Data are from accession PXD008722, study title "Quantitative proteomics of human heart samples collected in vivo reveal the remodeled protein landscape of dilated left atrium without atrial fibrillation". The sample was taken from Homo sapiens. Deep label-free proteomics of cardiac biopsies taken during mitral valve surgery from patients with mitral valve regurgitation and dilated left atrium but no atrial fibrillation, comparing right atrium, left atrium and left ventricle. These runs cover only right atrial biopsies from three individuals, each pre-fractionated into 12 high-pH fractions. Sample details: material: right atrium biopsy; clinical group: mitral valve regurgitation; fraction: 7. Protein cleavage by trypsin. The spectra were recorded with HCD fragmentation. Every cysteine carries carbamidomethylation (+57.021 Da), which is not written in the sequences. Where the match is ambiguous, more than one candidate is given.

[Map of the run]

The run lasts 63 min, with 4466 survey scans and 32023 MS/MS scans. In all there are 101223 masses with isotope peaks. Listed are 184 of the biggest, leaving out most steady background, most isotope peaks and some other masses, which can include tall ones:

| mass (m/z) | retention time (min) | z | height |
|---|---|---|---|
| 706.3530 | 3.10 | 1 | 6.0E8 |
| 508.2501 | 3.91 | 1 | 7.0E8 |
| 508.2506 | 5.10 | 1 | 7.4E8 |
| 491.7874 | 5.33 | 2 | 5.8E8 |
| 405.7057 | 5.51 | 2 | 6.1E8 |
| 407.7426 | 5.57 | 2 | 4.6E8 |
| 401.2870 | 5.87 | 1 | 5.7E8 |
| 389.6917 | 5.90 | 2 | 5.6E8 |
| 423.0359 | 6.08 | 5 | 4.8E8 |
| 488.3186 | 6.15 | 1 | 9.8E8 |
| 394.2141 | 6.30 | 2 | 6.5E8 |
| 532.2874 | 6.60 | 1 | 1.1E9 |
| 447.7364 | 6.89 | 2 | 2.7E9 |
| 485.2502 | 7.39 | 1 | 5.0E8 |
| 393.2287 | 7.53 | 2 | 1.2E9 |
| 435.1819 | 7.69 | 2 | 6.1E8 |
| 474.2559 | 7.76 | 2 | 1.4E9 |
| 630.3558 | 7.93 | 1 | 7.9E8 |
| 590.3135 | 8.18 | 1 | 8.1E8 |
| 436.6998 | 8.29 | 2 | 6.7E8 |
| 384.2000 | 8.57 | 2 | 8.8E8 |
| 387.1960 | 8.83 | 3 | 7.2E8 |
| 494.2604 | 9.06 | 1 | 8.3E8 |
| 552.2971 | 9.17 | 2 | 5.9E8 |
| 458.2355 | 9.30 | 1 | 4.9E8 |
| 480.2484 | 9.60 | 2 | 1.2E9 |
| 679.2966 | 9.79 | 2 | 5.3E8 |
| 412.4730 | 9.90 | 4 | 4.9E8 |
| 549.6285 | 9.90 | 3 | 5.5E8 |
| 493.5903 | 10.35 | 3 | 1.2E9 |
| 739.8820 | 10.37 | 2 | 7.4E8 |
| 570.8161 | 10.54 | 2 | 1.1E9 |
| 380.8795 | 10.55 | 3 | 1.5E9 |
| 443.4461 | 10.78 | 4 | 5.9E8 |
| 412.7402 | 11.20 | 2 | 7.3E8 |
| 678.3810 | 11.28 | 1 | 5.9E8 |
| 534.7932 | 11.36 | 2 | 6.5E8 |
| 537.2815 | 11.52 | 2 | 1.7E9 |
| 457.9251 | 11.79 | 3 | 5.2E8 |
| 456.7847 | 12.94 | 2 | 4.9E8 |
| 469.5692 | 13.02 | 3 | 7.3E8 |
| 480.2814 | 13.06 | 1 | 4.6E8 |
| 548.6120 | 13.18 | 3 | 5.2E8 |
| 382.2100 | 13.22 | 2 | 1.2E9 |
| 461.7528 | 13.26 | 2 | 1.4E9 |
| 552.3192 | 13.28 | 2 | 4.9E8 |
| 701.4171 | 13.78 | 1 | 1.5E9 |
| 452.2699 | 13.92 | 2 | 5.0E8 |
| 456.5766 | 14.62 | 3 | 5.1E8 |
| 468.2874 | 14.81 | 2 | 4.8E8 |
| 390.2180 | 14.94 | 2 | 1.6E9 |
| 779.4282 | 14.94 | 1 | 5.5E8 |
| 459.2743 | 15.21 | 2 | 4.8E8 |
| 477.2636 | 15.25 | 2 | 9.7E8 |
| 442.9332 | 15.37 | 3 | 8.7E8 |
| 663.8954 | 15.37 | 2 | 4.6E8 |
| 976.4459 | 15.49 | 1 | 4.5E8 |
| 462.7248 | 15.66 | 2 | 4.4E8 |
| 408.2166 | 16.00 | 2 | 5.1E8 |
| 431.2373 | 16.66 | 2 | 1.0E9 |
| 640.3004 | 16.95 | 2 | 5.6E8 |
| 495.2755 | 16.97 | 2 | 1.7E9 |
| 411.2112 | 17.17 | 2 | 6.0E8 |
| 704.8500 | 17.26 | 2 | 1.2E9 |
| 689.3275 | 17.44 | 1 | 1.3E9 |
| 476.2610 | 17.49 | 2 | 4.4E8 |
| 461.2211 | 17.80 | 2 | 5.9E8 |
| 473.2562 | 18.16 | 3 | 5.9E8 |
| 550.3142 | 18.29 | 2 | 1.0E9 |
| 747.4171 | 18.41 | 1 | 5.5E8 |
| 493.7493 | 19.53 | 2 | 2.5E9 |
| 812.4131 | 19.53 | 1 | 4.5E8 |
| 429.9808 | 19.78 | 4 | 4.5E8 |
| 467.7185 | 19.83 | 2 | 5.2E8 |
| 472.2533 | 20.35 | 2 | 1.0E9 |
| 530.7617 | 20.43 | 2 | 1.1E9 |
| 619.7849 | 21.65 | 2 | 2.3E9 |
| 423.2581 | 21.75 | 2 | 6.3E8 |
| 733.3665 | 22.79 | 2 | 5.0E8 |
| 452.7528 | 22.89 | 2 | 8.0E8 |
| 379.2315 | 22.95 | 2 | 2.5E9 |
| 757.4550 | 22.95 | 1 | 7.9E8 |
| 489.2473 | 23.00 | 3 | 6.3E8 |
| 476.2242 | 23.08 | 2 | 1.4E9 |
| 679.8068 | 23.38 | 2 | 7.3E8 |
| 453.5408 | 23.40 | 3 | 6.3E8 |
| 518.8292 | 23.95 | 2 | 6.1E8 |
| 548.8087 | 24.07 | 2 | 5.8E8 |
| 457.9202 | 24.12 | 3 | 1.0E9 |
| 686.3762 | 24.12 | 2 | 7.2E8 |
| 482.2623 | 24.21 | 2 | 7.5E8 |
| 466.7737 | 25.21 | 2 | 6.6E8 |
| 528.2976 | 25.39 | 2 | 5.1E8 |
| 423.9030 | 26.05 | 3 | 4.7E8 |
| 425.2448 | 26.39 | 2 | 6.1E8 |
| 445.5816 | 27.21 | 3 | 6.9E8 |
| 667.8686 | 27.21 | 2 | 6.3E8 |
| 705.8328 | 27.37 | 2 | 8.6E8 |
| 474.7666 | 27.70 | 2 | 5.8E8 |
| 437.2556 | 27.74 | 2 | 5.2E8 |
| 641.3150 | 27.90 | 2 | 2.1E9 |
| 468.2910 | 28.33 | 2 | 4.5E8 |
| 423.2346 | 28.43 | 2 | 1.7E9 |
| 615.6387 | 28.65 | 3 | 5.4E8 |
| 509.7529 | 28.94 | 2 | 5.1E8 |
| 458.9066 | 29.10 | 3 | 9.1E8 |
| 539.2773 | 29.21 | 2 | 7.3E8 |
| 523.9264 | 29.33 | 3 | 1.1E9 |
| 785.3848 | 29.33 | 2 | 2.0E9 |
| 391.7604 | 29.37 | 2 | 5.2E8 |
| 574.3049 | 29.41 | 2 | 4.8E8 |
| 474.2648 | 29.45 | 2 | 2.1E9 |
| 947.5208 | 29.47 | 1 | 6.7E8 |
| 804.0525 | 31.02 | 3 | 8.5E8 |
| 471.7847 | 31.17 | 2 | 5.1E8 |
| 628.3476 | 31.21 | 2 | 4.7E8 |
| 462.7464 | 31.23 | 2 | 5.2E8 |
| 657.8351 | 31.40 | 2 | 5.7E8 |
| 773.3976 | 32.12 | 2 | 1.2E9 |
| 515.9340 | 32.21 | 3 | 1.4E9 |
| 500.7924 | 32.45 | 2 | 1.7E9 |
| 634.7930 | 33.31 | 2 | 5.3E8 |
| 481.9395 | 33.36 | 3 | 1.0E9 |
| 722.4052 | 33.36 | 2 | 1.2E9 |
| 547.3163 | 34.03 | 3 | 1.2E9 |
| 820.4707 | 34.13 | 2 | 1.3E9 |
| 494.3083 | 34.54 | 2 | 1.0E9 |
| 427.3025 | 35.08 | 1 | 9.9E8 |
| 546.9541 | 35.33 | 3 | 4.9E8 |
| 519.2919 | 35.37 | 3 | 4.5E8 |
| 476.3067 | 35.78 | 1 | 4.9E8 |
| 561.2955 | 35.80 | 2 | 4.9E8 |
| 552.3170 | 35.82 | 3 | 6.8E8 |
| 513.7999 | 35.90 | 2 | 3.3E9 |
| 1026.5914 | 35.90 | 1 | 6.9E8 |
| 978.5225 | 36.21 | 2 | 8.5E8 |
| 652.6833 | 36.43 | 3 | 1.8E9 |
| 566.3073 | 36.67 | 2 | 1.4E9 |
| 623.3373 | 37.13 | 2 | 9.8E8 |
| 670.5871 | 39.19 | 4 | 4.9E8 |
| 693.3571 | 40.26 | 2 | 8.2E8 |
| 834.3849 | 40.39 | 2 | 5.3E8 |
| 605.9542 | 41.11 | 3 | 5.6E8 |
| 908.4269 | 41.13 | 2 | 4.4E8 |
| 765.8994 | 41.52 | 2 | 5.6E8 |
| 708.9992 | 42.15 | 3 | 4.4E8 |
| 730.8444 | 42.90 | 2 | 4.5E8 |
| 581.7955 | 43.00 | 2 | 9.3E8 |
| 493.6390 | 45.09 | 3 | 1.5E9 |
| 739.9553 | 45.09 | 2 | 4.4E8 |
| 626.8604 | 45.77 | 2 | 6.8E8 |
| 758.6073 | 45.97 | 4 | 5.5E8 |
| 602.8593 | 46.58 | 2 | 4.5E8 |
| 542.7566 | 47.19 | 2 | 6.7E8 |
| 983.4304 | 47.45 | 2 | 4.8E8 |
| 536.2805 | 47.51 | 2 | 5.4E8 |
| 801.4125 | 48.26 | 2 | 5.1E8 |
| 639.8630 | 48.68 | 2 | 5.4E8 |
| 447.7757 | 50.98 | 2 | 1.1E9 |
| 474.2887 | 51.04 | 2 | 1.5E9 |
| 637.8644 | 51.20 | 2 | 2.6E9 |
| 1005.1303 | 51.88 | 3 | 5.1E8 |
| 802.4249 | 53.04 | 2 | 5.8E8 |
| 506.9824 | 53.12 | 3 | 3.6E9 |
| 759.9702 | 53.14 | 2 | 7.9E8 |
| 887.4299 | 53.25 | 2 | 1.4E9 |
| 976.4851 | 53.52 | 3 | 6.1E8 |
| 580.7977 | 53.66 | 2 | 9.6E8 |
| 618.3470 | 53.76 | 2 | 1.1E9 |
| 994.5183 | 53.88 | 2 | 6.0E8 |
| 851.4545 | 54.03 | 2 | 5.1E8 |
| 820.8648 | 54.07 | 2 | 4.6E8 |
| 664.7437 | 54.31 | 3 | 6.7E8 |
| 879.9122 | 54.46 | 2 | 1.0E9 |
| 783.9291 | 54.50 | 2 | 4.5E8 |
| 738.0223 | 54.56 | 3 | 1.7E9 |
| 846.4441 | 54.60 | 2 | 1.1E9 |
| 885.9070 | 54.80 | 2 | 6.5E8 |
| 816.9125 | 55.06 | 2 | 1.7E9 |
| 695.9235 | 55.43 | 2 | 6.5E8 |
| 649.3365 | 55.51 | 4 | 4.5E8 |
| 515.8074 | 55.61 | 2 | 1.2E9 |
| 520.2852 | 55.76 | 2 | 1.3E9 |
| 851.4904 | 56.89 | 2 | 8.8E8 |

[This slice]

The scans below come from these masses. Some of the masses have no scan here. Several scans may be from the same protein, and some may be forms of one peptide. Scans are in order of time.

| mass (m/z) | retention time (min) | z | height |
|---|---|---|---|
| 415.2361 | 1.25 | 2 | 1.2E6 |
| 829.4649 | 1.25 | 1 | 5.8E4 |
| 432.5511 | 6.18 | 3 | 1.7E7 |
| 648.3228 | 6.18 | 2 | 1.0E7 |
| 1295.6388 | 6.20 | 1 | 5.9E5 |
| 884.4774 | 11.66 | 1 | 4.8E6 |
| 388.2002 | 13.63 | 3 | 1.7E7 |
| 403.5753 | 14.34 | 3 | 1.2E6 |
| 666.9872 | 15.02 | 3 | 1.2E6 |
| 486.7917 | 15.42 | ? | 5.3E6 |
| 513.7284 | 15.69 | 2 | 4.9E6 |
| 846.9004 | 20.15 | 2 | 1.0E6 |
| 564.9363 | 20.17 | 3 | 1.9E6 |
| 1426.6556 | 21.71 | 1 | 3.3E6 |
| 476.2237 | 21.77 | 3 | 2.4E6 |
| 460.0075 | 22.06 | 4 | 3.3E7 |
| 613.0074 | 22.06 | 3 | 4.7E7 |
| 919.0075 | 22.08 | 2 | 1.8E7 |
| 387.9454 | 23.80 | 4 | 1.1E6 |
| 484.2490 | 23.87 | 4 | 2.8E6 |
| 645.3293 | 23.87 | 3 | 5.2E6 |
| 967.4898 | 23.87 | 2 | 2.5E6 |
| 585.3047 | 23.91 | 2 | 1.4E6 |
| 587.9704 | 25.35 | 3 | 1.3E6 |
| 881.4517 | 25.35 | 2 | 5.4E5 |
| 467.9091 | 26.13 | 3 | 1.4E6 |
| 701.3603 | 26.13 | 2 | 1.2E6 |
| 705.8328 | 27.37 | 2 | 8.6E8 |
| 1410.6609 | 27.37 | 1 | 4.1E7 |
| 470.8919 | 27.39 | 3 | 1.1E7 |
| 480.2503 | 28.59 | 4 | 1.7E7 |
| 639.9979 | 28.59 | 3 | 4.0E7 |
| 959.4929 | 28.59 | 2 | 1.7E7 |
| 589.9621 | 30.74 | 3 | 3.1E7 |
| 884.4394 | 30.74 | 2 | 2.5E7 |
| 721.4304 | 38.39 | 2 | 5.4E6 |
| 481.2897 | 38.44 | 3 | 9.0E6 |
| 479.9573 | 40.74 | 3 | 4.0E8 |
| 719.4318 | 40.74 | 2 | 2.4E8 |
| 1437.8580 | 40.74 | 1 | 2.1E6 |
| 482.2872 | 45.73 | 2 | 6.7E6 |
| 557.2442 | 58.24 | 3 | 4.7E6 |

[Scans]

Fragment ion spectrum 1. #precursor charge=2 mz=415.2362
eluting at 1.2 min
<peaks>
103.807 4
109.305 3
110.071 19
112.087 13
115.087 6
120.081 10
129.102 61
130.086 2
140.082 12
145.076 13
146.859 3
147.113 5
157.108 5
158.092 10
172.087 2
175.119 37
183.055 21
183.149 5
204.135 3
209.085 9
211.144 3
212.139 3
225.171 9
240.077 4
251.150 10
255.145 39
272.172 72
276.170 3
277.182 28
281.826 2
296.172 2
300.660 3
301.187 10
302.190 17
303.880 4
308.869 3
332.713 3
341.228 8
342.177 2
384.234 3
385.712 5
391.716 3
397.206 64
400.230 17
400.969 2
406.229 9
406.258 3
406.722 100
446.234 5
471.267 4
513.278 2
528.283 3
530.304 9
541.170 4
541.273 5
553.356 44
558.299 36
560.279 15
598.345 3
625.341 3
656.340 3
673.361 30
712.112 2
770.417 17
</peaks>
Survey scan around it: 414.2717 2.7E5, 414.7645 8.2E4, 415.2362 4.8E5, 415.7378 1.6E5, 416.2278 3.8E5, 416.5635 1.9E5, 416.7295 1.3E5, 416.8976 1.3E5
Peak identities:
175.119 y1
272.172 y2
446.234 y4
560.279 y5
673.361 y6
384.234 b3
471.267 b4
558.299 b5
157.108 y1-H2O
158.092 y1-NH3
255.145 y2-NH3
342.177 y3-NH3
656.340 y6-NH3
541.273 b5-NH3
530.304 a5
406.229 parent-H2O 2+
406.722 parent-NH3 2+
112.087 R-NH3 immonium
Top candidate: RLNSSPR
ID confidence: confident, 99%
From: Ribosomal protein S6 kinase beta-2 (RPS6KB2, Q9UBS0)

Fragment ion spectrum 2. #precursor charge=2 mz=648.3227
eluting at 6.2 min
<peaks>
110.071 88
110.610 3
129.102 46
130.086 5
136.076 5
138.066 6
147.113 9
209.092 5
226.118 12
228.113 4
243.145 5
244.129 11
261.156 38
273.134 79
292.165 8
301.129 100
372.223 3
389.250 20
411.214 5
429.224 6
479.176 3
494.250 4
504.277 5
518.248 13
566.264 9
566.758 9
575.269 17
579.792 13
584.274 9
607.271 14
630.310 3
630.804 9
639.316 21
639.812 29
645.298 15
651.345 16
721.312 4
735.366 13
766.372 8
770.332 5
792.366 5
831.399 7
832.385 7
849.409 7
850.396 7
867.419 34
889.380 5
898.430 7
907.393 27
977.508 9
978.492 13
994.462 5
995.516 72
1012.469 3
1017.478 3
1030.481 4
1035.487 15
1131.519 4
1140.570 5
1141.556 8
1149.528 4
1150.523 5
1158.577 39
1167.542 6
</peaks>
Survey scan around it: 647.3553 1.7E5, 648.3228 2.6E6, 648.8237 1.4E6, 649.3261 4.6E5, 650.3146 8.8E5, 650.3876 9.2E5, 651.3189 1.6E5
Peak identities:
147.113 y1
261.156 y2
389.250 y3
504.277 y4
651.345 y5
766.372 y6
867.419 y7
995.516 y8
1158.577 y9
579.792 y9 2+
301.129 b2
429.224 b3
645.298 b5
792.366 b6
907.393 b7
1035.487 b8
518.248 b8 2+
1149.528 b9
575.269 b9 2+
129.102 y1-H2O
130.086 y1-NH3
243.145 y2-H2O
244.129 y2-NH3
372.223 y3-NH3
849.409 y7-H2O
850.396 y7-NH3
977.508 y8-H2O
978.492 y8-NH3
1140.570 y9-H2O
1141.556 y9-NH3
411.214 b3-H2O
889.380 b7-H2O
1017.478 b8-H2O
1131.519 b9-H2O
566.264 b9-H2O 2+
566.758 b9-NH3 2+
273.134 a2
639.316 parent-H2O 2+
639.812 parent-NH3 2+
292.165 internal YK
479.176 internal TDFD
110.071 H immonium
136.076 Y immonium
1150.523 b9 M+1
Top candidate: HYKTDFDKNK
ID confidence: confident, 99%
From: Isocitrate dehydrogenase [NADP], mitochondrial (IDH2, P48735)

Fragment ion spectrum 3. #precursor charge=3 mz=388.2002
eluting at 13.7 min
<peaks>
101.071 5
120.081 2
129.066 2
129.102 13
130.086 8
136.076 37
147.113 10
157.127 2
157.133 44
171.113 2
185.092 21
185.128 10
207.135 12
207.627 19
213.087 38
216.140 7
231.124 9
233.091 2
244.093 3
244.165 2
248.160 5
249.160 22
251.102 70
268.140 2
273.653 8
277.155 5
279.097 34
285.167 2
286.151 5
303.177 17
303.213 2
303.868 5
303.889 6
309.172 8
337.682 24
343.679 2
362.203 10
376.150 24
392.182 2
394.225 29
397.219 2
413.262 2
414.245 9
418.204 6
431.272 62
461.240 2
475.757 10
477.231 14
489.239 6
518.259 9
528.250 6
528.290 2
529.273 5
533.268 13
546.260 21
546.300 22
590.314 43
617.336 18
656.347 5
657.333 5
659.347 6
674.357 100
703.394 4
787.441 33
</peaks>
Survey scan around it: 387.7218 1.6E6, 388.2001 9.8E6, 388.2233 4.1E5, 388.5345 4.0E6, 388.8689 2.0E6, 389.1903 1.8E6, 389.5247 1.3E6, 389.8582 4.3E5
Peak identities:
147.113 y1
303.213 y2
431.272 y3
216.140 y3 2+
546.300 y4
273.653 y4 2+
617.336 y5
309.172 y5 2+
674.357 y6
337.682 y6 2+
787.441 y7
394.225 y7 2+
475.757 y8 2+
533.268 y9 2+
213.087 b2
376.150 b3
489.239 b4
546.260 b5
129.102 y1-H2O
130.086 y1-NH3
413.262 y3-H2O
414.245 y3-NH3
207.627 y3-NH3 2+
528.290 y4-H2O
529.273 y4-NH3
656.347 y6-H2O
657.333 y6-NH3
528.250 b5-H2O
185.092 a2
461.240 a4
518.259 a5
129.066 internal GA
171.113 internal LG
244.093 internal DQ
249.160 internal YL-CO
251.102 internal DY-CO
277.155 internal YL
279.097 internal DY
285.167 internal QR
392.182 internal DYL
101.071 Q immonium
136.076 Y immonium
Top candidate: PDYLGADQRK
ID confidence: confident, 99%
From: 26S proteasome regulatory subunit 7 (PSMC2, P35998)

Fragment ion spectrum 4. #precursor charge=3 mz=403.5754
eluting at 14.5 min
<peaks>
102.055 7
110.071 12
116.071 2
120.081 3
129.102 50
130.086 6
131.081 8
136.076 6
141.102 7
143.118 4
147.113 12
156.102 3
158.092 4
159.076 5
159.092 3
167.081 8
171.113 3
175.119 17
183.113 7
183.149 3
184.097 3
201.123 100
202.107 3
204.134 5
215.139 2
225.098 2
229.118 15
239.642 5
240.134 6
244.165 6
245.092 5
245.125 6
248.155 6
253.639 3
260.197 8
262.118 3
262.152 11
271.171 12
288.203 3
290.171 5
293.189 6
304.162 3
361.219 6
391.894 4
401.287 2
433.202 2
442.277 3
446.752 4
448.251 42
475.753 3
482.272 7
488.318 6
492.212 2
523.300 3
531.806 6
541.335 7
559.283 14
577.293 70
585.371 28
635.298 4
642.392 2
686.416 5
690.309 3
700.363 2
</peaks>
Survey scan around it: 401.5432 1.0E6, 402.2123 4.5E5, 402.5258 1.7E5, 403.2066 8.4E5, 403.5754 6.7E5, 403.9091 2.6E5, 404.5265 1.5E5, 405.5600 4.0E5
Peak identities:
175.119 y1
288.203 y2
401.287 y3
488.318 y4
585.371 y5
293.189 y5 2+
686.416 y6
523.300 b5
262.152 b5 2+
158.092 y1-NH3
446.752 y8-H2O 2+
482.272 y9-H2O 2+
531.806 y10-H2O 2+
141.102 b3-H2O 2+
253.639 b5-NH3 2+
304.162 b6-NH3 2+
110.071 H immonium
Top candidate: KVASHTPSLLR
ID confidence: confident, 99%
From: BH3-interacting domain death agonist (BID, P55957)

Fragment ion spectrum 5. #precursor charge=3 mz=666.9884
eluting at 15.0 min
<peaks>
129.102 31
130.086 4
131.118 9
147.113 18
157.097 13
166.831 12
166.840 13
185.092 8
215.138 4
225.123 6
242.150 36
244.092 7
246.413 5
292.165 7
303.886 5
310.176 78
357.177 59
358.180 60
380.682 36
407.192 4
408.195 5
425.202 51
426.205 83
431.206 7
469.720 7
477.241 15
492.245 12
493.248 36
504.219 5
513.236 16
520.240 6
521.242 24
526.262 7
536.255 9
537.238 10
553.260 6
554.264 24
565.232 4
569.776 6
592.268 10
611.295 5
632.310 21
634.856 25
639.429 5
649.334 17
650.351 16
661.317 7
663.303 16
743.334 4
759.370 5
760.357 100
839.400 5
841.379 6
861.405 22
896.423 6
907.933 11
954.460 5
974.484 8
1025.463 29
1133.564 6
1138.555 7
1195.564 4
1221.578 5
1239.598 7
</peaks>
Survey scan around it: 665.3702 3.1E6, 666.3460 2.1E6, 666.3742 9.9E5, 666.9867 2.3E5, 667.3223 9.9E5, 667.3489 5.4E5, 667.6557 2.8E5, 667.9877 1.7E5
Peak identities:
477.241 y4
592.268 y5
663.303 y6
760.357 y7
380.682 y7 2+
861.405 y8
431.206 y8 2+
974.484 y9
907.933 y17 2+
185.092 b2
839.400 b8
896.423 b9
1025.463 b10
513.236 b10 2+
1138.555 b11
569.776 b11 2+
1239.598 b12
743.334 y7-NH3
1221.578 b12-H2O
611.295 b12-H2O 2+
157.097 a2
661.317 parent-NH3 3+
Top candidate: SPPREGSQGELTPAN[Deamidated]SQSR
ID confidence: confident, 98%
From: COP9 signalosome complex subunit 1 (GPS1, Q13098)

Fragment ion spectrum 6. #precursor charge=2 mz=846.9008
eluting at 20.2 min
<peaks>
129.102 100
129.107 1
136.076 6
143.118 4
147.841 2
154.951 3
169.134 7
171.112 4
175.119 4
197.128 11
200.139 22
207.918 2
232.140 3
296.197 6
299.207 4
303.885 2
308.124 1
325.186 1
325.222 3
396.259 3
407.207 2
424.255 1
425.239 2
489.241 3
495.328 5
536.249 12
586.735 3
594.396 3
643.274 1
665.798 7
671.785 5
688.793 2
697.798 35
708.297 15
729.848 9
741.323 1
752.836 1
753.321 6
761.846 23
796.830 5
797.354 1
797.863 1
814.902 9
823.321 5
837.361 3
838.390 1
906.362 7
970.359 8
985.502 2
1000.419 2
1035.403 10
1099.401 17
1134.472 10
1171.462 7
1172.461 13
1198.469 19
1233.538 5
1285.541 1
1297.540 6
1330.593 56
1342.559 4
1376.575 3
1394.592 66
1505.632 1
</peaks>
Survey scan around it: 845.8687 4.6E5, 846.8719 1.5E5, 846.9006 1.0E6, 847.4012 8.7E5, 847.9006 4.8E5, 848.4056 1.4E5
Peak identities:
175.119 y1
407.207 y3
536.249 y4
708.297 y6
823.321 y7
970.359 y8
1099.401 y9
1198.469 y10
1297.540 y11
1394.592 y12
697.798 y12 2+
761.846 y13 2+
171.112 b2
299.207 b3
396.259 b4
495.328 b5
594.396 b6
985.502 b9
906.362 y8-CH4SO
1035.403 y9-CH4SO
1134.472 y10-CH4SO
1233.538 y11-CH4SO
1330.593 y12-CH4SO
1376.575 y12-H2O
665.798 y12-CH4SO 2+
688.793 y12-H2O 2+
729.848 y13-CH4SO 2+
752.836 y13-H2O 2+
143.118 a2
814.902 parent-CH4SO 2+
838.390 parent-NH3 2+
169.134 internal PV-CO
197.128 internal PV
200.139 internal AK
296.197 internal PVV
325.222 internal KPV
425.239 internal PVVE
Top candidate: VAKPVVEM[Oxidation]DGDEMTR
ID confidence: confident, 99%
From: Isocitrate dehydrogenase [NADP], mitochondrial (IDH2, P48735)

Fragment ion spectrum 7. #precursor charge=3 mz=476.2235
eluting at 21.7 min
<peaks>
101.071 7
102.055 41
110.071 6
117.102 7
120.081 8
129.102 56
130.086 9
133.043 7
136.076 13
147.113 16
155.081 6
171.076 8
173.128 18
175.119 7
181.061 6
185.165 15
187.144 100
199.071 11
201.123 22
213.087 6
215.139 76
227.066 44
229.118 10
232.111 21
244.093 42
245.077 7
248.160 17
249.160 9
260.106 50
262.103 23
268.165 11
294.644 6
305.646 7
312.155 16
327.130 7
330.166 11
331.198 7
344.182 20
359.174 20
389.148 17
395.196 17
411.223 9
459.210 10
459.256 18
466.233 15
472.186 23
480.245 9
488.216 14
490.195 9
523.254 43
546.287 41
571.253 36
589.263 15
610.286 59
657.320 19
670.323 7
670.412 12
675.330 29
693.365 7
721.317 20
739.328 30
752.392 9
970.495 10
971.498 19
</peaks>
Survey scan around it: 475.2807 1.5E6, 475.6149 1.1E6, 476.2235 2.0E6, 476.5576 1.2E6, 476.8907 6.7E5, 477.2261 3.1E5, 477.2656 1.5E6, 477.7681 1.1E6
Peak identities:
147.113 y1
248.160 y2
395.196 y3
466.233 y4
523.254 y5
610.286 y6
305.646 y6 2+
739.328 y7
260.106 b2
359.174 b3
488.216 b4
589.263 b5
129.102 y1-H2O
130.086 y1-NH3
331.198 y3-CH4SO
459.256 y5-CH4SO
546.287 y6-CH4SO
675.330 y7-CH4SO
721.317 y7-H2O
571.253 b5-H2O
670.323 b6-H2O
232.111 a2
312.155 internal VET-H2O
330.166 internal VET
389.148 internal CVE
459.210 internal ETVE
490.195 internal CVET
102.055 E immonium
133.043 C(cam) immonium
Top candidate: VCVETVESGAM[Oxidation]TK
ID confidence: confident, 99%
From: Isocitrate dehydrogenase [NADP], mitochondrial (IDH2, P48735)

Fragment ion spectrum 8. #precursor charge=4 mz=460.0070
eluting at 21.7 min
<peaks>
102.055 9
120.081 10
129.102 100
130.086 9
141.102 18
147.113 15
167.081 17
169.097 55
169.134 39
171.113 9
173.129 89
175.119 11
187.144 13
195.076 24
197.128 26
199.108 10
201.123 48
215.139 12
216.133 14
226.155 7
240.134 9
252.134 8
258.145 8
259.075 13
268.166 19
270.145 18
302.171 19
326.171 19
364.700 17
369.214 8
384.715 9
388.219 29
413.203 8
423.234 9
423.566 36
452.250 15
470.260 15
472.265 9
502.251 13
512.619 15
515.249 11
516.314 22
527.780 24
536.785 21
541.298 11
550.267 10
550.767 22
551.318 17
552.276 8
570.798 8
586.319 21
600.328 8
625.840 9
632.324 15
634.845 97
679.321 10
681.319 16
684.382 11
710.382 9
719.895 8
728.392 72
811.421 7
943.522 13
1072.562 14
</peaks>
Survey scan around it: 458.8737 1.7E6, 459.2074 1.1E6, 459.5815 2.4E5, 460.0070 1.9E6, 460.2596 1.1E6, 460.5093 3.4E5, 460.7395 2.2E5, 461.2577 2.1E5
Peak identities:
147.113 y1
388.219 y4
516.314 y5
728.392 y7
364.700 y7 2+
943.522 y9
472.265 y9 2+
1072.562 y10
536.785 y10 2+
586.319 y11 2+
634.845 y12 2+
423.566 y12 3+
684.382 y13 2+
719.895 y14 2+
512.619 y15 3+
384.715 y15 4+
201.123 b2
302.171 b3
470.260 b5
129.102 y1-H2O
130.086 y1-NH3
710.382 y7-H2O
527.780 y10-H2O 2+
625.840 y12-H2O 2+
452.250 b5-H2O
551.318 b6-H2O
173.129 a2
141.102 internal PA-CO
169.097 internal PA
169.134 internal VP-CO
171.113 internal AV
187.144 internal LT-CO
197.128 internal VP
199.108 internal TP
215.139 internal LT
216.133 internal SK
226.155 internal KP
252.134 internal TPA-H2O
268.166 internal PAV
270.145 internal TPA
326.171 internal PVE
369.214 internal TPAV
413.203 internal PVES
541.298 internal PVESK
102.055 E immonium
Top candidate: SLTPAVPVESKPDKPSGK
ID confidence: confident, 99%
From: Calpastatin (CAST, P20810)

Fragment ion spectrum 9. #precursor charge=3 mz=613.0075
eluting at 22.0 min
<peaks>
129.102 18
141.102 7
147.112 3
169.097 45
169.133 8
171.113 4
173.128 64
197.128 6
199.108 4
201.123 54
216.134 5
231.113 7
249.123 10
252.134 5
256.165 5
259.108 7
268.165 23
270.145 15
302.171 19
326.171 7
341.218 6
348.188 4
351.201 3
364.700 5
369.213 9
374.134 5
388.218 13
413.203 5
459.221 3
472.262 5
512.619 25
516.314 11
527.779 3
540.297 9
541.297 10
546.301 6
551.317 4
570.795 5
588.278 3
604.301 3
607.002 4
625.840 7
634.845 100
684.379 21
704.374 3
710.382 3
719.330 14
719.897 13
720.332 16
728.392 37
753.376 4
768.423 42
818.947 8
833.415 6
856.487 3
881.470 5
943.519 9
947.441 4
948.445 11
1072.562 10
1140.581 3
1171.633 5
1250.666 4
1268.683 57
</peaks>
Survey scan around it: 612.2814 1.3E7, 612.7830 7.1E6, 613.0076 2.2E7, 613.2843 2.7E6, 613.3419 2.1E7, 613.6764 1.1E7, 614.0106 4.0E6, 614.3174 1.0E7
The same neutral mass as scan 8, in a different charge state and at about the same time. Shared peaks include that scan's y7 2+, y9, y9 2+, y10, y12 2+, y13 2+, y14 2+ and y15 3+.
Peak identities:
147.112 y1
388.218 y4
516.314 y5
728.392 y7
364.700 y7 2+
856.487 y8
943.519 y9
472.262 y9 2+
1072.562 y10
1171.633 y11
1268.683 y12
634.845 y12 2+
684.379 y13 2+
719.897 y14 2+
768.423 y15 2+
512.619 y15 3+
818.947 y16 2+
546.301 y16 3+
201.123 b2
302.171 b3
129.102 y1-H2O
710.382 y7-H2O
527.779 y10-H2O 2+
1250.666 y12-H2O
625.840 y12-H2O 2+
551.317 b6-H2O
173.128 a2
607.002 parent-H2O 3+
141.102 internal PA-CO
169.097 internal PA
169.133 internal VP-CO
171.113 internal AV
197.128 internal VP
199.108 internal TP
216.134 internal SK
252.134 internal TPA-H2O
268.165 internal PAV
270.145 internal TPA
326.171 internal PVE
369.213 internal TPAV
413.203 internal PVES
541.297 internal PVESK
Top candidate: SLTPAVPVESKPDKPSGK
ID confidence: confident, 99%
From: Calpastatin (CAST, P20810)

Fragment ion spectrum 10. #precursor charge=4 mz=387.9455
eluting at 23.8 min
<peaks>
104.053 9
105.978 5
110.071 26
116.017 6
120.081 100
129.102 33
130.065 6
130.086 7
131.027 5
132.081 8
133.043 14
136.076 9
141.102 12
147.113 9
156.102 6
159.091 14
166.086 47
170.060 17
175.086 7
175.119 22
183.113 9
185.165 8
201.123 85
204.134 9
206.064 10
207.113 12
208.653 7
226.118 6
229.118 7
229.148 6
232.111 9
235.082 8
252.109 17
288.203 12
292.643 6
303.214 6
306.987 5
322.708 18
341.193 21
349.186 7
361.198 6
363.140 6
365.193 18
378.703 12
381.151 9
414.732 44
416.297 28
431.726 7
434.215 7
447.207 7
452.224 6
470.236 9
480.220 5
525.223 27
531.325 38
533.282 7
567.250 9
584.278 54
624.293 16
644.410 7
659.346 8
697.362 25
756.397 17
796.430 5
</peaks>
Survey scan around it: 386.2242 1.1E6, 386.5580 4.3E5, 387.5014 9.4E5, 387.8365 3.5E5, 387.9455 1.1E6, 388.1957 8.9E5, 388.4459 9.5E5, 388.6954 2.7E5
Peak identities:
147.113 y1
204.134 y2
341.193 y3
470.236 y4
584.278 y5
292.643 y5 2+
697.362 y6
349.186 y6 2+
796.430 y7
229.118 b2
480.220 b4
129.102 y1-H2O
130.086 y1-NH3
452.224 y4-H2O
567.250 y5-NH3
201.123 a2
363.140 internal NEH-H2O
365.193 internal LNH
381.151 internal NEH
525.223 internal NHIC
110.071 H immonium
133.043 C(cam) immonium
Top candidate: DLNHICVINEHGK
ID confidence: confident, 99%
From: Phosphoribosyltransferase domain-containing protein 1 (PRTFDC1, Q9NRG1)

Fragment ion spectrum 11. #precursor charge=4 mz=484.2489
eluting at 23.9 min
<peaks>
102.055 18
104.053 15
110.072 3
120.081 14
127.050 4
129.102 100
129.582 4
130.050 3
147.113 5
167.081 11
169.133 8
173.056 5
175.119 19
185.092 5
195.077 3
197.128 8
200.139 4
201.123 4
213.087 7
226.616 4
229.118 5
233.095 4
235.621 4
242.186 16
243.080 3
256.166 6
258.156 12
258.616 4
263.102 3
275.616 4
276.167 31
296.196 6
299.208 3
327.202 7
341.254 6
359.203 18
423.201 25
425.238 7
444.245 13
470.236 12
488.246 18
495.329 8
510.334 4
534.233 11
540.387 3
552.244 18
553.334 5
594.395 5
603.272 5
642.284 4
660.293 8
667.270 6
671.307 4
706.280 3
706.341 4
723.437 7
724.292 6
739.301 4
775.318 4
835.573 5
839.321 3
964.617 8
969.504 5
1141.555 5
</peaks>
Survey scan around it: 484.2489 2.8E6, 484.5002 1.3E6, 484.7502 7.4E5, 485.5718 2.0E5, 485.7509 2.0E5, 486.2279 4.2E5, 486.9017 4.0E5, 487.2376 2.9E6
Compared with scan 6, the neutral mass is about 241.18 Da heavier. Shared peaks include that scan's y1. Shifted by that mass: that scan's b3 to 540.387 (b5 here), b6 to 835.573 (b8 here).
Peak identities:
175.119 y1
276.167 y2
423.201 y3
552.244 y4
667.270 y5
724.292 y6
839.321 y7
242.186 b2
341.254 b3
540.387 b5
835.573 b8
964.617 b9
258.156 y2-H2O
129.582 y2-H2O 2+
359.203 y3-CH4SO
488.246 y4-CH4SO
534.233 y4-H2O
603.272 y5-CH4SO
660.293 y6-CH4SO
706.280 y6-H2O
775.318 y7-CH4SO
296.196 internal PVV
299.208 internal KVA
425.238 internal PVVE
671.307 internal PVVEMD
102.055 E immonium
104.053 M immonium
Top candidate: IKVAKPVVEMDGDEM[Oxidation]TR
ID confidence: confident, 99%
From: Isocitrate dehydrogenase [NADP], mitochondrial (IDH2, P48735)

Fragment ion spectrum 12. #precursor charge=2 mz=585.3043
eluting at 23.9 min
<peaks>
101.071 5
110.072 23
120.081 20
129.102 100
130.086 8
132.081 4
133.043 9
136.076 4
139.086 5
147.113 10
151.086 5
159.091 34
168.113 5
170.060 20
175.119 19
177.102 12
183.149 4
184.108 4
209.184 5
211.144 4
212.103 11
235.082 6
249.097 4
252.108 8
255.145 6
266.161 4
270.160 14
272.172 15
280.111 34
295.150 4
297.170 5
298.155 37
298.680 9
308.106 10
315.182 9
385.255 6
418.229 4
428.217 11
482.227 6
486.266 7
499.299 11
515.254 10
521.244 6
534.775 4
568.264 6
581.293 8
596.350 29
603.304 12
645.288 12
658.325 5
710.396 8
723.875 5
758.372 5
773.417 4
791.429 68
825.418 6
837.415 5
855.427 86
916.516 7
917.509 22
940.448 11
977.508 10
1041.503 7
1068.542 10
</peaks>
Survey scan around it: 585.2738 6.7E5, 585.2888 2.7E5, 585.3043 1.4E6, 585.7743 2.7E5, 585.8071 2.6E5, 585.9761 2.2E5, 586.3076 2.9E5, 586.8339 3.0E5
Peak identities:
147.113 y1
482.227 y4
645.288 y5
758.372 y6
855.427 y7
428.217 y7 2+
1041.503 y8
315.182 b2
129.102 y1-H2O
130.086 y1-NH3
418.229 y4-CH4SO
581.293 y5-CH4SO
791.429 y7-CH4SO
837.415 y7-H2O
977.508 y8-CH4SO
297.170 b2-H2O
298.155 b2-NH3
521.244 internal PLYM[Oxidation]
136.076 Y immonium
159.091 W immonium
Top candidate: KWPLYM[Oxidation]STK
ID confidence: confident, 99%
From: Isocitrate dehydrogenase [NADP], mitochondrial (IDH2, P48735)

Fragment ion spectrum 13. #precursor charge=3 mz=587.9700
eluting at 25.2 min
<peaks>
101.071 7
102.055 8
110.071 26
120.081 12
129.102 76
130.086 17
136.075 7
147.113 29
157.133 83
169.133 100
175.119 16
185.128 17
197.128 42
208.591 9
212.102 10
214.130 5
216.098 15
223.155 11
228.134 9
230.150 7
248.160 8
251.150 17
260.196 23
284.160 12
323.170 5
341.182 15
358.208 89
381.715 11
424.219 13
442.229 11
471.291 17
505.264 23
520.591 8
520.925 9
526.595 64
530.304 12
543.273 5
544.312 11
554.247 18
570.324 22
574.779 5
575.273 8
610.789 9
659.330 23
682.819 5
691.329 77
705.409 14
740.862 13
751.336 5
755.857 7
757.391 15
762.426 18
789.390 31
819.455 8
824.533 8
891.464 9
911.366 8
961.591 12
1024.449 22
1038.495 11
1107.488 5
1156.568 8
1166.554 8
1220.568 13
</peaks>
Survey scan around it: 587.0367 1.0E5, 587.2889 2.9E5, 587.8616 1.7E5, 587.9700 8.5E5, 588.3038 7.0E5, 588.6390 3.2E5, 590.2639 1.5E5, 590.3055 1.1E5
Peak identities:
147.113 y1
358.208 y3
471.291 y4
705.409 y6
762.426 y7
381.715 y7 2+
891.464 y8
1038.495 y9
1166.554 y10
691.329 y12 2+
740.862 y13 2+
789.390 y14 2+
526.595 y14 3+
185.128 b2
129.102 y1-H2O
130.086 y1-NH3
341.182 y3-NH3
574.779 y10-H2O 2+
575.273 y10-NH3 2+
659.330 y12-CH4SO 2+
682.819 y12-NH3 2+
757.391 y14-CH4SO 2+
157.133 a2
169.133 internal PV-CO
197.128 internal PV
212.102 internal PN
216.098 internal SQ
223.155 internal HL-CO
251.150 internal HL
284.160 internal PVS
101.071 Q immonium
102.055 E immonium
110.071 H immonium
Top candidate: AIPVSQQM[Oxidation]EGPHLPNK
ID confidence: confident, 99%
From: Calpastatin (CAST, P20810)

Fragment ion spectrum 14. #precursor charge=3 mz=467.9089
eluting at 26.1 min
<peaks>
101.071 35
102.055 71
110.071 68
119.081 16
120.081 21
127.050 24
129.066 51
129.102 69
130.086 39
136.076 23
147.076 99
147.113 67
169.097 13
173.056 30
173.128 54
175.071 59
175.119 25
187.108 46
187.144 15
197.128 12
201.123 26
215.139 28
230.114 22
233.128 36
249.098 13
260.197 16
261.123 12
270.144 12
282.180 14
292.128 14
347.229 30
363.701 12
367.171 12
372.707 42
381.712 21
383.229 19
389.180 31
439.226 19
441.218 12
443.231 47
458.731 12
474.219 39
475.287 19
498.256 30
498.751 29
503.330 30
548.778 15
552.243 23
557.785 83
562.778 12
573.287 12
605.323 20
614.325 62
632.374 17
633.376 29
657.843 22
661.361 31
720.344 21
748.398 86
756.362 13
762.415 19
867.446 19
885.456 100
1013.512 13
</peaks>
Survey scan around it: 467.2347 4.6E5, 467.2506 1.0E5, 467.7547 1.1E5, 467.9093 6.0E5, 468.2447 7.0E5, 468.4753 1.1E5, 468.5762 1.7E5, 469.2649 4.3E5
Peak identities:
147.113 y1
260.197 y2
347.229 y3
475.287 y4
661.361 y5
748.398 y6
885.456 y7
443.231 y7 2+
1013.512 y8
557.785 y9 2+
614.325 y10 2+
657.843 y11 2+
175.071 b2
129.102 y1-H2O
130.086 y1-NH3
867.446 y7-H2O
498.256 y8-H2O 2+
498.751 y8-NH3 2+
548.778 y9-H2O 2+
605.323 y10-H2O 2+
270.144 b3-H2O
147.076 a2
173.128 internal SL-CO
187.144 internal LT-CO
197.128 internal LT-H2O
201.123 internal SL
215.139 internal LT
230.114 internal TQ
367.171 internal TQH
101.071 Q immonium
110.071 H immonium
Top candidate: SSLTQHSWQSLK
ID confidence: confident, 99%
From: Telomeric repeat-binding factor 2-interacting protein 1 (TERF2IP, Q9NYB0)

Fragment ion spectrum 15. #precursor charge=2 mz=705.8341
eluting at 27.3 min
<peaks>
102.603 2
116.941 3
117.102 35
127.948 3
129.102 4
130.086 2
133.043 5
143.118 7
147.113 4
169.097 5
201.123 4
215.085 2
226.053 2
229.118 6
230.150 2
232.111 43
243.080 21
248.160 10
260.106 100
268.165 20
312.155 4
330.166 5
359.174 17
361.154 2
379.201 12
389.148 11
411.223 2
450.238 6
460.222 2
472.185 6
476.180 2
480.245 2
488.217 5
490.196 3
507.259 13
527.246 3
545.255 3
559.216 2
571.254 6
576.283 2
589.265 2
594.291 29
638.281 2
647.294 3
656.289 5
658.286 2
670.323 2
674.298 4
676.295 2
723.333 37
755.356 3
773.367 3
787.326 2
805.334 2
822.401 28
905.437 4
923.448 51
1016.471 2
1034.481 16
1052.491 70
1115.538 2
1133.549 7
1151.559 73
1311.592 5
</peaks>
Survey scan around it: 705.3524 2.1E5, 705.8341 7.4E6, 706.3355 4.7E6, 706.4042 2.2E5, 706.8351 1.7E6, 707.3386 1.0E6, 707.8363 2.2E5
Compared with scan 7, the neutral mass is about 16.00 Da lighter. Recurring here: that scan's b2, b3, b4, b5, y1 and y2. Shifted by that mass: scan 7's y3 to 379.201, y4 to 450.238, y5 to 507.259, y6 to 594.291, y7 to 723.333.
Peak identities:
147.113 y1
248.160 y2
379.201 y3
450.238 y4
507.259 y5
594.291 y6
723.333 y7
822.401 y8
923.448 y9
1052.491 y10
1151.559 y11
576.283 y11 2+
1311.592 y12
260.106 b2
359.174 b3
488.217 b4
589.265 b5
129.102 y1-H2O
130.086 y1-NH3
230.150 y2-H2O
905.437 y9-H2O
1034.481 y10-H2O
1133.549 y11-H2O
647.294 y12-H2O 2+
571.254 b5-H2O
670.323 b6-H2O
232.111 a2
460.222 a4
201.123 internal TV
229.118 internal VE
312.155 internal VET-H2O
330.166 internal VET
361.154 internal GAMT
389.148 internal CVE
490.196 internal CVET
133.043 C(cam) immonium
Top candidate: VCVETVESGAMTK
ID confidence: confident, 99%
From: Isocitrate dehydrogenase [NADP], mitochondrial (IDH2, P48735)

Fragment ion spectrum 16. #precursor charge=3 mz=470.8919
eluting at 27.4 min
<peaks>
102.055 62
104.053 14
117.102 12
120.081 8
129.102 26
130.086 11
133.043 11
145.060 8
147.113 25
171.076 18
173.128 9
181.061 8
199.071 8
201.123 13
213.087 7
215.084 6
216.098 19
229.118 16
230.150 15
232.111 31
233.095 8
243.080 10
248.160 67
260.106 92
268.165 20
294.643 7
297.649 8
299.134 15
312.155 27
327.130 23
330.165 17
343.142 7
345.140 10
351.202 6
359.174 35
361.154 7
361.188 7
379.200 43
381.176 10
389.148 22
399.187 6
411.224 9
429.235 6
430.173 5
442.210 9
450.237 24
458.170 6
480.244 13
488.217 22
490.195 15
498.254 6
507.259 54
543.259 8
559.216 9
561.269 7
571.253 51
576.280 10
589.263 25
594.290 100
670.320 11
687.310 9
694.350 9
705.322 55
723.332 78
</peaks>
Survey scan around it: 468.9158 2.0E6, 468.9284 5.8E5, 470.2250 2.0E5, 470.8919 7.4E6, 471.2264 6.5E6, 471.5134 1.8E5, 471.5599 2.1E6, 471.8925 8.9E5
Same neutral mass as scan 15, at another charge and at about the same time. The peaks in common include scan 15's y1, y2, y3, y4, y5, y6, y7 and y11 2+.
Peak identities:
147.113 y1
248.160 y2
379.200 y3
450.237 y4
507.259 y5
594.290 y6
297.649 y6 2+
723.332 y7
576.280 y11 2+
260.106 b2
359.174 b3
488.217 b4
589.263 b5
129.102 y1-H2O
130.086 y1-NH3
230.150 y2-H2O
361.188 y3-H2O
705.322 y7-H2O
571.253 b5-H2O
670.320 b6-H2O
232.111 a2
561.269 a5
145.060 internal SG
173.128 internal TV-CO
201.123 internal TV
215.084 internal MT-H2O
216.098 internal SGA
229.118 internal VE
233.095 internal MT
312.155 internal VET-H2O
330.165 internal VET
345.140 internal ESGA
361.154 internal GAMT
389.148 internal CVE
429.235 internal VETV
490.195 internal CVET
102.055 E immonium
104.053 M immonium
133.043 C(cam) immonium
Top candidate: VCVETVESGAMTK
ID confidence: confident, 99%
From: Isocitrate dehydrogenase [NADP], mitochondrial (IDH2, P48735)

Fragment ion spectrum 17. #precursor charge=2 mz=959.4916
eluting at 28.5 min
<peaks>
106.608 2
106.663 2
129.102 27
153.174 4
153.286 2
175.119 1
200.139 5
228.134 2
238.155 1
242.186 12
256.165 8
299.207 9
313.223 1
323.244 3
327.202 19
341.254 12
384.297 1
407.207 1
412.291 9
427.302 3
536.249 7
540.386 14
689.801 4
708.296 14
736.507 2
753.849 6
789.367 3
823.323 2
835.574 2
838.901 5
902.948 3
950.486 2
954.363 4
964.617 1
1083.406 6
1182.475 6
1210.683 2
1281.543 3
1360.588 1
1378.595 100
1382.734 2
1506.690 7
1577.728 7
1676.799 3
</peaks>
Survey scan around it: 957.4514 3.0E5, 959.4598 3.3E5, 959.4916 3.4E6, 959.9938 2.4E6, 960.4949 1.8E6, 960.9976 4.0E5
Compared with scan 11, the neutral mass is about 16.00 Da lighter. Shared peaks include that scan's b2, b3, b5, b8, b9 and y1. Shifted by that mass: that scan's y3 to 407.207, y4 to 536.249, y6 to 708.296, y7 to 823.323.
Peak identities:
175.119 y1
407.207 y3
536.249 y4
708.296 y6
823.323 y7
954.363 y8
1083.406 y9
1182.475 y10
1281.543 y11
1378.595 y12
689.801 y12 2+
1506.690 y13
753.849 y13 2+
1577.728 y14
789.367 y14 2+
1676.799 y15
838.901 y15 2+
902.948 y16 2+
242.186 b2
341.254 b3
412.291 b4
540.386 b5
736.507 b7
835.574 b8
964.617 b9
1210.683 b11
1382.734 b13
1360.588 y12-H2O
323.244 b3-H2O
384.297 a4
950.486 parent-H2O 2+
200.139 internal AK
299.207 internal KVA
427.302 internal KVAK
Top candidate: IKVAKPVVEMDGDEMTR
ID confidence: confident, 99%
From: Isocitrate dehydrogenase [NADP], mitochondrial (IDH2, P48735)

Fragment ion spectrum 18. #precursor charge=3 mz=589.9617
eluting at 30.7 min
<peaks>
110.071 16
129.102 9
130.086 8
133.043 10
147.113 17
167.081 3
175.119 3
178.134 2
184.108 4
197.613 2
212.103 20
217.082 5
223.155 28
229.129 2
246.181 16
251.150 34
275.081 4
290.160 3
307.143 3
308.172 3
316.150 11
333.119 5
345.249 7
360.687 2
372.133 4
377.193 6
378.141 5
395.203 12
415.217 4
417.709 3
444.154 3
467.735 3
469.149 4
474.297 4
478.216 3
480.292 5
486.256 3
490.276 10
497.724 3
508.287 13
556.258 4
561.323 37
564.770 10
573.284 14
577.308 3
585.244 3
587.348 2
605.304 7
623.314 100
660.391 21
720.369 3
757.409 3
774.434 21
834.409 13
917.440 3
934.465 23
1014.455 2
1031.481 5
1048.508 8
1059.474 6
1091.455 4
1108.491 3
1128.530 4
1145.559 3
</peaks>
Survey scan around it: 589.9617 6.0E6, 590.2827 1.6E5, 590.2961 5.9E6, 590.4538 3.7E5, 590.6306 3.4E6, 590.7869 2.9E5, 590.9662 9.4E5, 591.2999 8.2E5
Peak identities:
147.113 y1
246.181 y2
345.249 y3
561.323 y5
660.391 y6
774.434 y7
934.465 y8
467.735 y8 2+
1048.508 y9
1145.559 y10
573.284 y10 2+
251.150 b2
308.172 b3
395.203 b4
508.287 b5
623.314 b6
720.369 b7
360.687 b7 2+
834.409 b8
417.709 b8 2+
497.724 b9 2+
1108.491 b10
129.102 y1-H2O
130.086 y1-NH3
757.409 y7-NH3
917.440 y8-NH3
1031.481 y9-NH3
1128.530 y10-NH3
564.770 y10-NH3 2+
290.160 b3-H2O
377.193 b4-H2O
490.276 b5-H2O
605.304 b6-H2O
1091.455 b10-NH3
223.155 a2
480.292 a5
184.108 internal PN-CO
212.103 internal PN
217.082 internal SE
275.081 internal NC
316.150 internal SID
372.133 internal PNC
415.217 internal VSEV
585.244 internal PNCNV
110.071 H immonium
133.043 C(cam) immonium
Top candidate: HIGSIDPNCNVSEVVK
ID confidence: confident, 99%
From: [Pyruvate dehydrogenase (acetyl-transferring)] kinase isozyme 2, mitochondrial (PDK2, Q15119)

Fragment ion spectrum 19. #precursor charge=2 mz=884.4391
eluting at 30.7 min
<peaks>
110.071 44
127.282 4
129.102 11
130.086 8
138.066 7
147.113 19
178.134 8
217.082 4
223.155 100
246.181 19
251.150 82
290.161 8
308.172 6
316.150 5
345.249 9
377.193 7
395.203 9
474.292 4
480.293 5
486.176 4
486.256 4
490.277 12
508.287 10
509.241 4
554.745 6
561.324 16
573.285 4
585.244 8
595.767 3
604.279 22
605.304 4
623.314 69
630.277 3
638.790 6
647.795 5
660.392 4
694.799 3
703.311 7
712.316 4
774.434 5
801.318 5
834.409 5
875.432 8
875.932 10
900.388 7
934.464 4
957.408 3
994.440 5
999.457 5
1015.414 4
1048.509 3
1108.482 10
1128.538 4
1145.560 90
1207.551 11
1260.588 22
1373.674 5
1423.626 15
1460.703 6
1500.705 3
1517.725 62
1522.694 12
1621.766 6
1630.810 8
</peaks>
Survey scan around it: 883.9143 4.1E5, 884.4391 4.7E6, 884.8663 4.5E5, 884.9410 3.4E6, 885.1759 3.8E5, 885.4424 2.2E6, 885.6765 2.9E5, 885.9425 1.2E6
Same neutral mass as scan 18, at another charge and at about the same time. Shared peaks include that scan's y3, y5, y6, y7, y8, y9, y10 and y10 2+.
Peak identities:
147.113 y1
246.181 y2
345.249 y3
474.292 y4
561.324 y5
660.392 y6
774.434 y7
934.464 y8
1048.509 y9
1145.560 y10
573.285 y10 2+
1260.588 y11
1373.674 y12
1460.703 y13
1517.725 y14
1630.810 y15
251.150 b2
308.172 b3
395.203 b4
508.287 b5
623.314 b6
834.409 b8
994.440 b9
1108.482 b10
554.745 b10 2+
1207.551 b11
604.279 b11 2+
647.795 b12 2+
1423.626 b13
712.316 b13 2+
1522.694 b14
1621.766 b15
129.102 y1-H2O
130.086 y1-NH3
1128.538 y10-NH3
1500.705 y14-NH3
290.161 b3-H2O
377.193 b4-H2O
490.277 b5-H2O
605.304 b6-H2O
595.767 b11-NH3 2+
638.790 b12-H2O 2+
703.311 b13-H2O 2+
223.155 a2
480.293 a5
875.432 parent-H2O 2+
875.932 parent-NH3 2+
217.082 internal SE
316.150 internal SID
486.176 internal PNCN
585.244 internal PNCNV
110.071 H immonium
Top candidate: HIGSIDPNCNVSEVVK
ID confidence: confident, 99%
From: [Pyruvate dehydrogenase (acetyl-transferring)] kinase isozyme 2, mitochondrial (PDK2, Q15119)

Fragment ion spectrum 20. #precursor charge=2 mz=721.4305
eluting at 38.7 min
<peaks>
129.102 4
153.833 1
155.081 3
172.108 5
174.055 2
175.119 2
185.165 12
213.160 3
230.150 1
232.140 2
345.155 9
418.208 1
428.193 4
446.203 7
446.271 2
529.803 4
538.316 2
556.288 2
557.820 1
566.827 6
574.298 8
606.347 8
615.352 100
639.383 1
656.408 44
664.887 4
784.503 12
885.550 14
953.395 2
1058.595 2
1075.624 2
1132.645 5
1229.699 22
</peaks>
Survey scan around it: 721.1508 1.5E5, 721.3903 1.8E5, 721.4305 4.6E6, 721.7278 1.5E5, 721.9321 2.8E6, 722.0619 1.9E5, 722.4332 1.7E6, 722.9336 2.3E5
Peak identities:
175.119 y1
232.140 y2
446.271 y4
656.408 y6
784.503 y7
885.550 y8
1075.624 y9
538.316 y9 2+
1132.645 y10
566.827 y10 2+
1229.699 y11
615.352 y11 2+
664.887 y12 2+
213.160 b2
639.383 y6-NH3
1058.595 y9-NH3
529.803 y9-NH3 2+
557.820 y10-H2O 2+
606.347 y11-H2O 2+
185.165 a2
155.081 internal PG
230.150 internal TK
345.155 internal PGW[Trp->Kynurenin]
446.203 internal PGW[Trp->Kynurenin]T
574.298 internal PGW[Trp->Kynurenin]TK
Top candidate: LVPGW[Trp->Kynurenin]TKPITIGR
ID confidence: fairly confident, 90%
From: Isocitrate dehydrogenase [NADP], mitochondrial (IDH2, P48735)

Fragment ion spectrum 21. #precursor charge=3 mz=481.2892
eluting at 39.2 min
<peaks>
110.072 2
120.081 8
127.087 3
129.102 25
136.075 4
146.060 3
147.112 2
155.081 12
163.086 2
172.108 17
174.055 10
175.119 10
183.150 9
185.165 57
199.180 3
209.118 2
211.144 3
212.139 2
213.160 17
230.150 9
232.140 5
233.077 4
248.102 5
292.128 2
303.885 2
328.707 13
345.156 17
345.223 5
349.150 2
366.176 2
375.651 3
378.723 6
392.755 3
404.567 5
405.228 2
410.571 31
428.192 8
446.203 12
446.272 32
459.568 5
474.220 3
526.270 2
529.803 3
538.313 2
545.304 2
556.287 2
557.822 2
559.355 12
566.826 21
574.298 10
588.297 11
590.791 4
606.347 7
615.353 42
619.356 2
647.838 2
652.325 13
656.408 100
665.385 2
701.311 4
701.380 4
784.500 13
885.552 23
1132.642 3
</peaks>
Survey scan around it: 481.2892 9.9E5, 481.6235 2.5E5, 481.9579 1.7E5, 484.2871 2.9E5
Same neutral mass as scan 20, at another charge. Shared peaks include that scan's y4, y6, y7, y8, y9 2+, y10, y10 2+ and y11 2+.
Peak identities:
175.119 y1
232.140 y2
345.223 y3
446.272 y4
559.355 y5
656.408 y6
328.707 y6 2+
784.500 y7
392.755 y7 2+
885.552 y8
538.313 y9 2+
1132.642 y10
566.826 y10 2+
615.353 y11 2+
410.571 y11 3+
213.160 b2
529.803 y9-NH3 2+
557.822 y10-H2O 2+
606.347 y11-H2O 2+
185.165 a2
127.087 internal PG-CO
155.081 internal PG
183.150 internal PI-CO
211.144 internal PI
212.139 internal TK-H2O
230.150 internal TK
248.102 internal GW[Trp->Kynurenin]
292.128 internal W[Trp->Kynurenin]T
345.156 internal PGW[Trp->Kynurenin]
349.150 internal GW[Trp->Kynurenin]T
446.203 internal PGW[Trp->Kynurenin]T
574.298 internal PGW[Trp->Kynurenin]TK
Top candidate: LVPGW[Trp->Kynurenin]TKPITIGR
ID confidence: fairly confident, 90%
From: Isocitrate dehydrogenase [NADP], mitochondrial (IDH2, P48735)

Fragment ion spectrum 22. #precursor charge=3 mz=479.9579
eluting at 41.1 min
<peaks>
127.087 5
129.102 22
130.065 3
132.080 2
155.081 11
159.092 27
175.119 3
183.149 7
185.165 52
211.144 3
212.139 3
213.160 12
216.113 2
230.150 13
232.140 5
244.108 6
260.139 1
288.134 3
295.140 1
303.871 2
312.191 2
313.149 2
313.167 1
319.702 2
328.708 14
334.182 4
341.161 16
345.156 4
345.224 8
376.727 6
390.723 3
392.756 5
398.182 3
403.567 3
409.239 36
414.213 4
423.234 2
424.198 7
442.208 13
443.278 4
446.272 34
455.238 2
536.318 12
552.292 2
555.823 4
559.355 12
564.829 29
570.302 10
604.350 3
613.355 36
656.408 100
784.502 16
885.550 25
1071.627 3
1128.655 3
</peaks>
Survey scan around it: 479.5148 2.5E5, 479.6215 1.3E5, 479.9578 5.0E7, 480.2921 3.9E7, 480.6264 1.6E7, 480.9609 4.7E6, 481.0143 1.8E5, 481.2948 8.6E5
Relative to scan 21, the neutral mass is about 3.99 Da lighter. Shared peaks include that scan's y3, y4, y5, y6, y6 2+, y7, y7 2+ and y8. Moved by the same mass, divided by the ion's charge: that scan's y9 2+ to 536.318, y10 to 1128.655, y10 2+ to 564.829, y11 2+ to 613.355, y11 3+ to 409.239.
Peak identities:
175.119 y1
232.140 y2
345.224 y3
446.272 y4
559.355 y5
656.408 y6
328.708 y6 2+
784.502 y7
392.756 y7 2+
885.550 y8
443.278 y8 2+
1071.627 y9
536.318 y9 2+
1128.655 y10
564.829 y10 2+
613.355 y11 2+
409.239 y11 3+
213.160 b2
319.702 y6-H2O 2+
555.823 y10-H2O 2+
604.350 y11-H2O 2+
185.165 a2
127.087 internal PG-CO
155.081 internal PG
183.149 internal PI-CO
211.144 internal PI
212.139 internal TK-H2O
216.113 internal GW-CO
230.150 internal TK
244.108 internal GW
260.139 internal WT-CO
288.134 internal WT
312.191 internal PIT
341.161 internal PGW
345.156 internal GWT
442.208 internal PGWT
570.302 internal PGWTK
159.092 W immonium
Top candidate: LVPGWTKPITIGR
ID confidence: confident, 99%
From: Isocitrate dehydrogenase [NADP], mitochondrial (IDH2, P48735)

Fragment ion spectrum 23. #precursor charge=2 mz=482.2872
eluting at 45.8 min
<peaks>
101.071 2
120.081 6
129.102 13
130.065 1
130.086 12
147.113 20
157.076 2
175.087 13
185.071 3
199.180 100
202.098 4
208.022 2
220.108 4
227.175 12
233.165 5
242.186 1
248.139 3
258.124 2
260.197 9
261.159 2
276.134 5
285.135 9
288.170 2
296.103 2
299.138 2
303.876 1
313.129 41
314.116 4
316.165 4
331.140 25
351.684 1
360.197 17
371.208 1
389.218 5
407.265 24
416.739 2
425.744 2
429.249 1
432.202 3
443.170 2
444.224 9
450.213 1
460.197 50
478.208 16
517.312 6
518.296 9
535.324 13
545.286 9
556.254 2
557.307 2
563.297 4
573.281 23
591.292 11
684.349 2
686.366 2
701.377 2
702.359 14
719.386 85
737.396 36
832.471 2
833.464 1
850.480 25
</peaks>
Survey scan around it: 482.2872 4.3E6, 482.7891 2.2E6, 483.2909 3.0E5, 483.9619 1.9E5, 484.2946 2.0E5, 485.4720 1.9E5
Peak identities:
147.113 y1
260.197 y2
407.265 y3
535.324 y4
737.396 y5
850.480 y6
425.744 y6 2+
227.175 b2
429.249 b3
557.307 b4
129.102 y1-H2O
130.086 y1-NH3
242.186 y2-H2O
517.312 y4-H2O
518.296 y4-NH3
686.366 b5-H2O
199.180 a2
389.218 internal QFI
444.224 internal IW[Oxidation]Q
478.208 internal W[Oxidation]QF
591.292 internal IW[Oxidation]QF
101.071 Q immonium
120.081 F immonium
Top candidate: IIW[Oxidation]QFIK
ID confidence: fairly confident, 90%
From: Isocitrate dehydrogenase [NADP], mitochondrial (IDH2, P48735)

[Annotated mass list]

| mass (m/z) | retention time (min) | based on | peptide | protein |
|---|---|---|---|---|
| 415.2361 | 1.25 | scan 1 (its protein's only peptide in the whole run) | RLNSSPR | RPS6KB2 (rests on one peptide) |
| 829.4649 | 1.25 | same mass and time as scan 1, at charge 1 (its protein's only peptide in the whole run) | RLNSSPR | RPS6KB2 (rests on one peptide) |
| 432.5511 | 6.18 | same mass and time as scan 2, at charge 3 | HYKTDFDKNK | IDH2 |
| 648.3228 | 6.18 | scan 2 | HYKTDFDKNK | IDH2 |
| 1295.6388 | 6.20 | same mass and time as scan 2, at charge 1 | HYKTDFDKNK | IDH2 |
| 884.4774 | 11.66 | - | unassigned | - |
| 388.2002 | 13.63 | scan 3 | PDYLGADQRK | PSMC2 |
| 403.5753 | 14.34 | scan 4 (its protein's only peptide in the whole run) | KVASHTPSLLR | BID (rests on one peptide) |
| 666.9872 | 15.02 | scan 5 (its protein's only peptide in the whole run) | SPPREGSQGELTPAN[Deamidated]SQSR | GPS1 (rests on one peptide) |
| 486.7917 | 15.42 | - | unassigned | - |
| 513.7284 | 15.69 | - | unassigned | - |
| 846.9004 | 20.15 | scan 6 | VAKPVVEM[Oxidation]DGDEMTR | IDH2 |
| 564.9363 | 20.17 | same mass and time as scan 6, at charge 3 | VAKPVVEM[Oxidation]DGDEMTR | IDH2 |
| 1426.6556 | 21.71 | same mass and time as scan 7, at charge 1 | VCVETVESGAM[Oxidation]TK | IDH2 |
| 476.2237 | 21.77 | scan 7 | VCVETVESGAM[Oxidation]TK | IDH2 |
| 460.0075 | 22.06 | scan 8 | SLTPAVPVESKPDKPSGK | CAST |
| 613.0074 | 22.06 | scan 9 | SLTPAVPVESKPDKPSGK | CAST |
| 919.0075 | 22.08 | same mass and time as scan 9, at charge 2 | SLTPAVPVESKPDKPSGK | CAST |
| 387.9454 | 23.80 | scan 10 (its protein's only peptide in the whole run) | DLNHICVINEHGK | PRTFDC1 (rests on one peptide) |
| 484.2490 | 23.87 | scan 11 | IKVAKPVVEMDGDEM[Oxidation]TR | IDH2 |
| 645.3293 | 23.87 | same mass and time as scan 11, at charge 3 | IKVAKPVVEMDGDEM[Oxidation]TR | IDH2 |
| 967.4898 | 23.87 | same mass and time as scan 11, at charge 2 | IKVAKPVVEMDGDEM[Oxidation]TR | IDH2 |
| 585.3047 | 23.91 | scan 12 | KWPLYM[Oxidation]STK | IDH2 |
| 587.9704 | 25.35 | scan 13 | AIPVSQQM[Oxidation]EGPHLPNK | CAST |
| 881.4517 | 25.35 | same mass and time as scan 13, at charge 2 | AIPVSQQM[Oxidation]EGPHLPNK | CAST |
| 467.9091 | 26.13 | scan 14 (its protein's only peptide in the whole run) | SSLTQHSWQSLK | TERF2IP (rests on one peptide) |
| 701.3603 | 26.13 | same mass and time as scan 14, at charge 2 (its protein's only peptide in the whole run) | SSLTQHSWQSLK | TERF2IP (rests on one peptide) |
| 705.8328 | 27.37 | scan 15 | VCVETVESGAMTK | IDH2 |
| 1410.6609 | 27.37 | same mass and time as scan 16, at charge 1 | VCVETVESGAMTK | IDH2 |
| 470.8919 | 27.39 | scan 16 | VCVETVESGAMTK | IDH2 |
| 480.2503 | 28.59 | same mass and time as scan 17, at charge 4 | IKVAKPVVEMDGDEMTR | IDH2 |
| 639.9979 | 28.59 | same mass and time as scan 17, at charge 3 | IKVAKPVVEMDGDEMTR | IDH2 |
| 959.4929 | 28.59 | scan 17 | IKVAKPVVEMDGDEMTR | IDH2 |
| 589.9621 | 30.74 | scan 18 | HIGSIDPNCNVSEVVK | PDK2 |
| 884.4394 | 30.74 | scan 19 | HIGSIDPNCNVSEVVK | PDK2 |
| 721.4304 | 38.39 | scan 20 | LVPGW[Trp->Kynurenin]TKPITIGR | IDH2 |
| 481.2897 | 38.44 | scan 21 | LVPGW[Trp->Kynurenin]TKPITIGR | IDH2 |
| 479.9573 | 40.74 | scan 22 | LVPGWTKPITIGR | IDH2 |
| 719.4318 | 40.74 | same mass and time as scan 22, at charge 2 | LVPGWTKPITIGR | IDH2 |
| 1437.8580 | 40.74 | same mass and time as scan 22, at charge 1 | LVPGWTKPITIGR | IDH2 |
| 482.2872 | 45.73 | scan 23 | IIW[Oxidation]QFIK | IDH2 |
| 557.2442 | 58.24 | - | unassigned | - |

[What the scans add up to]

- Scans 2, 6, 7, 11, 12, 15, 16, 17, 20, 21, 22 and 23: 7 peptides of Isocitrate dehydrogenase [NADP], mitochondrial (IDH2, P48735). These scans cover residues 44-67, 160-172, 243-251, 273-282 and 401-413 of its 452 residues.
- Scans 8, 9 and 13: 2 peptides of Calpastatin (CAST, P20810). These scans cover residues 8-23 and 133-150 of its 708 residues.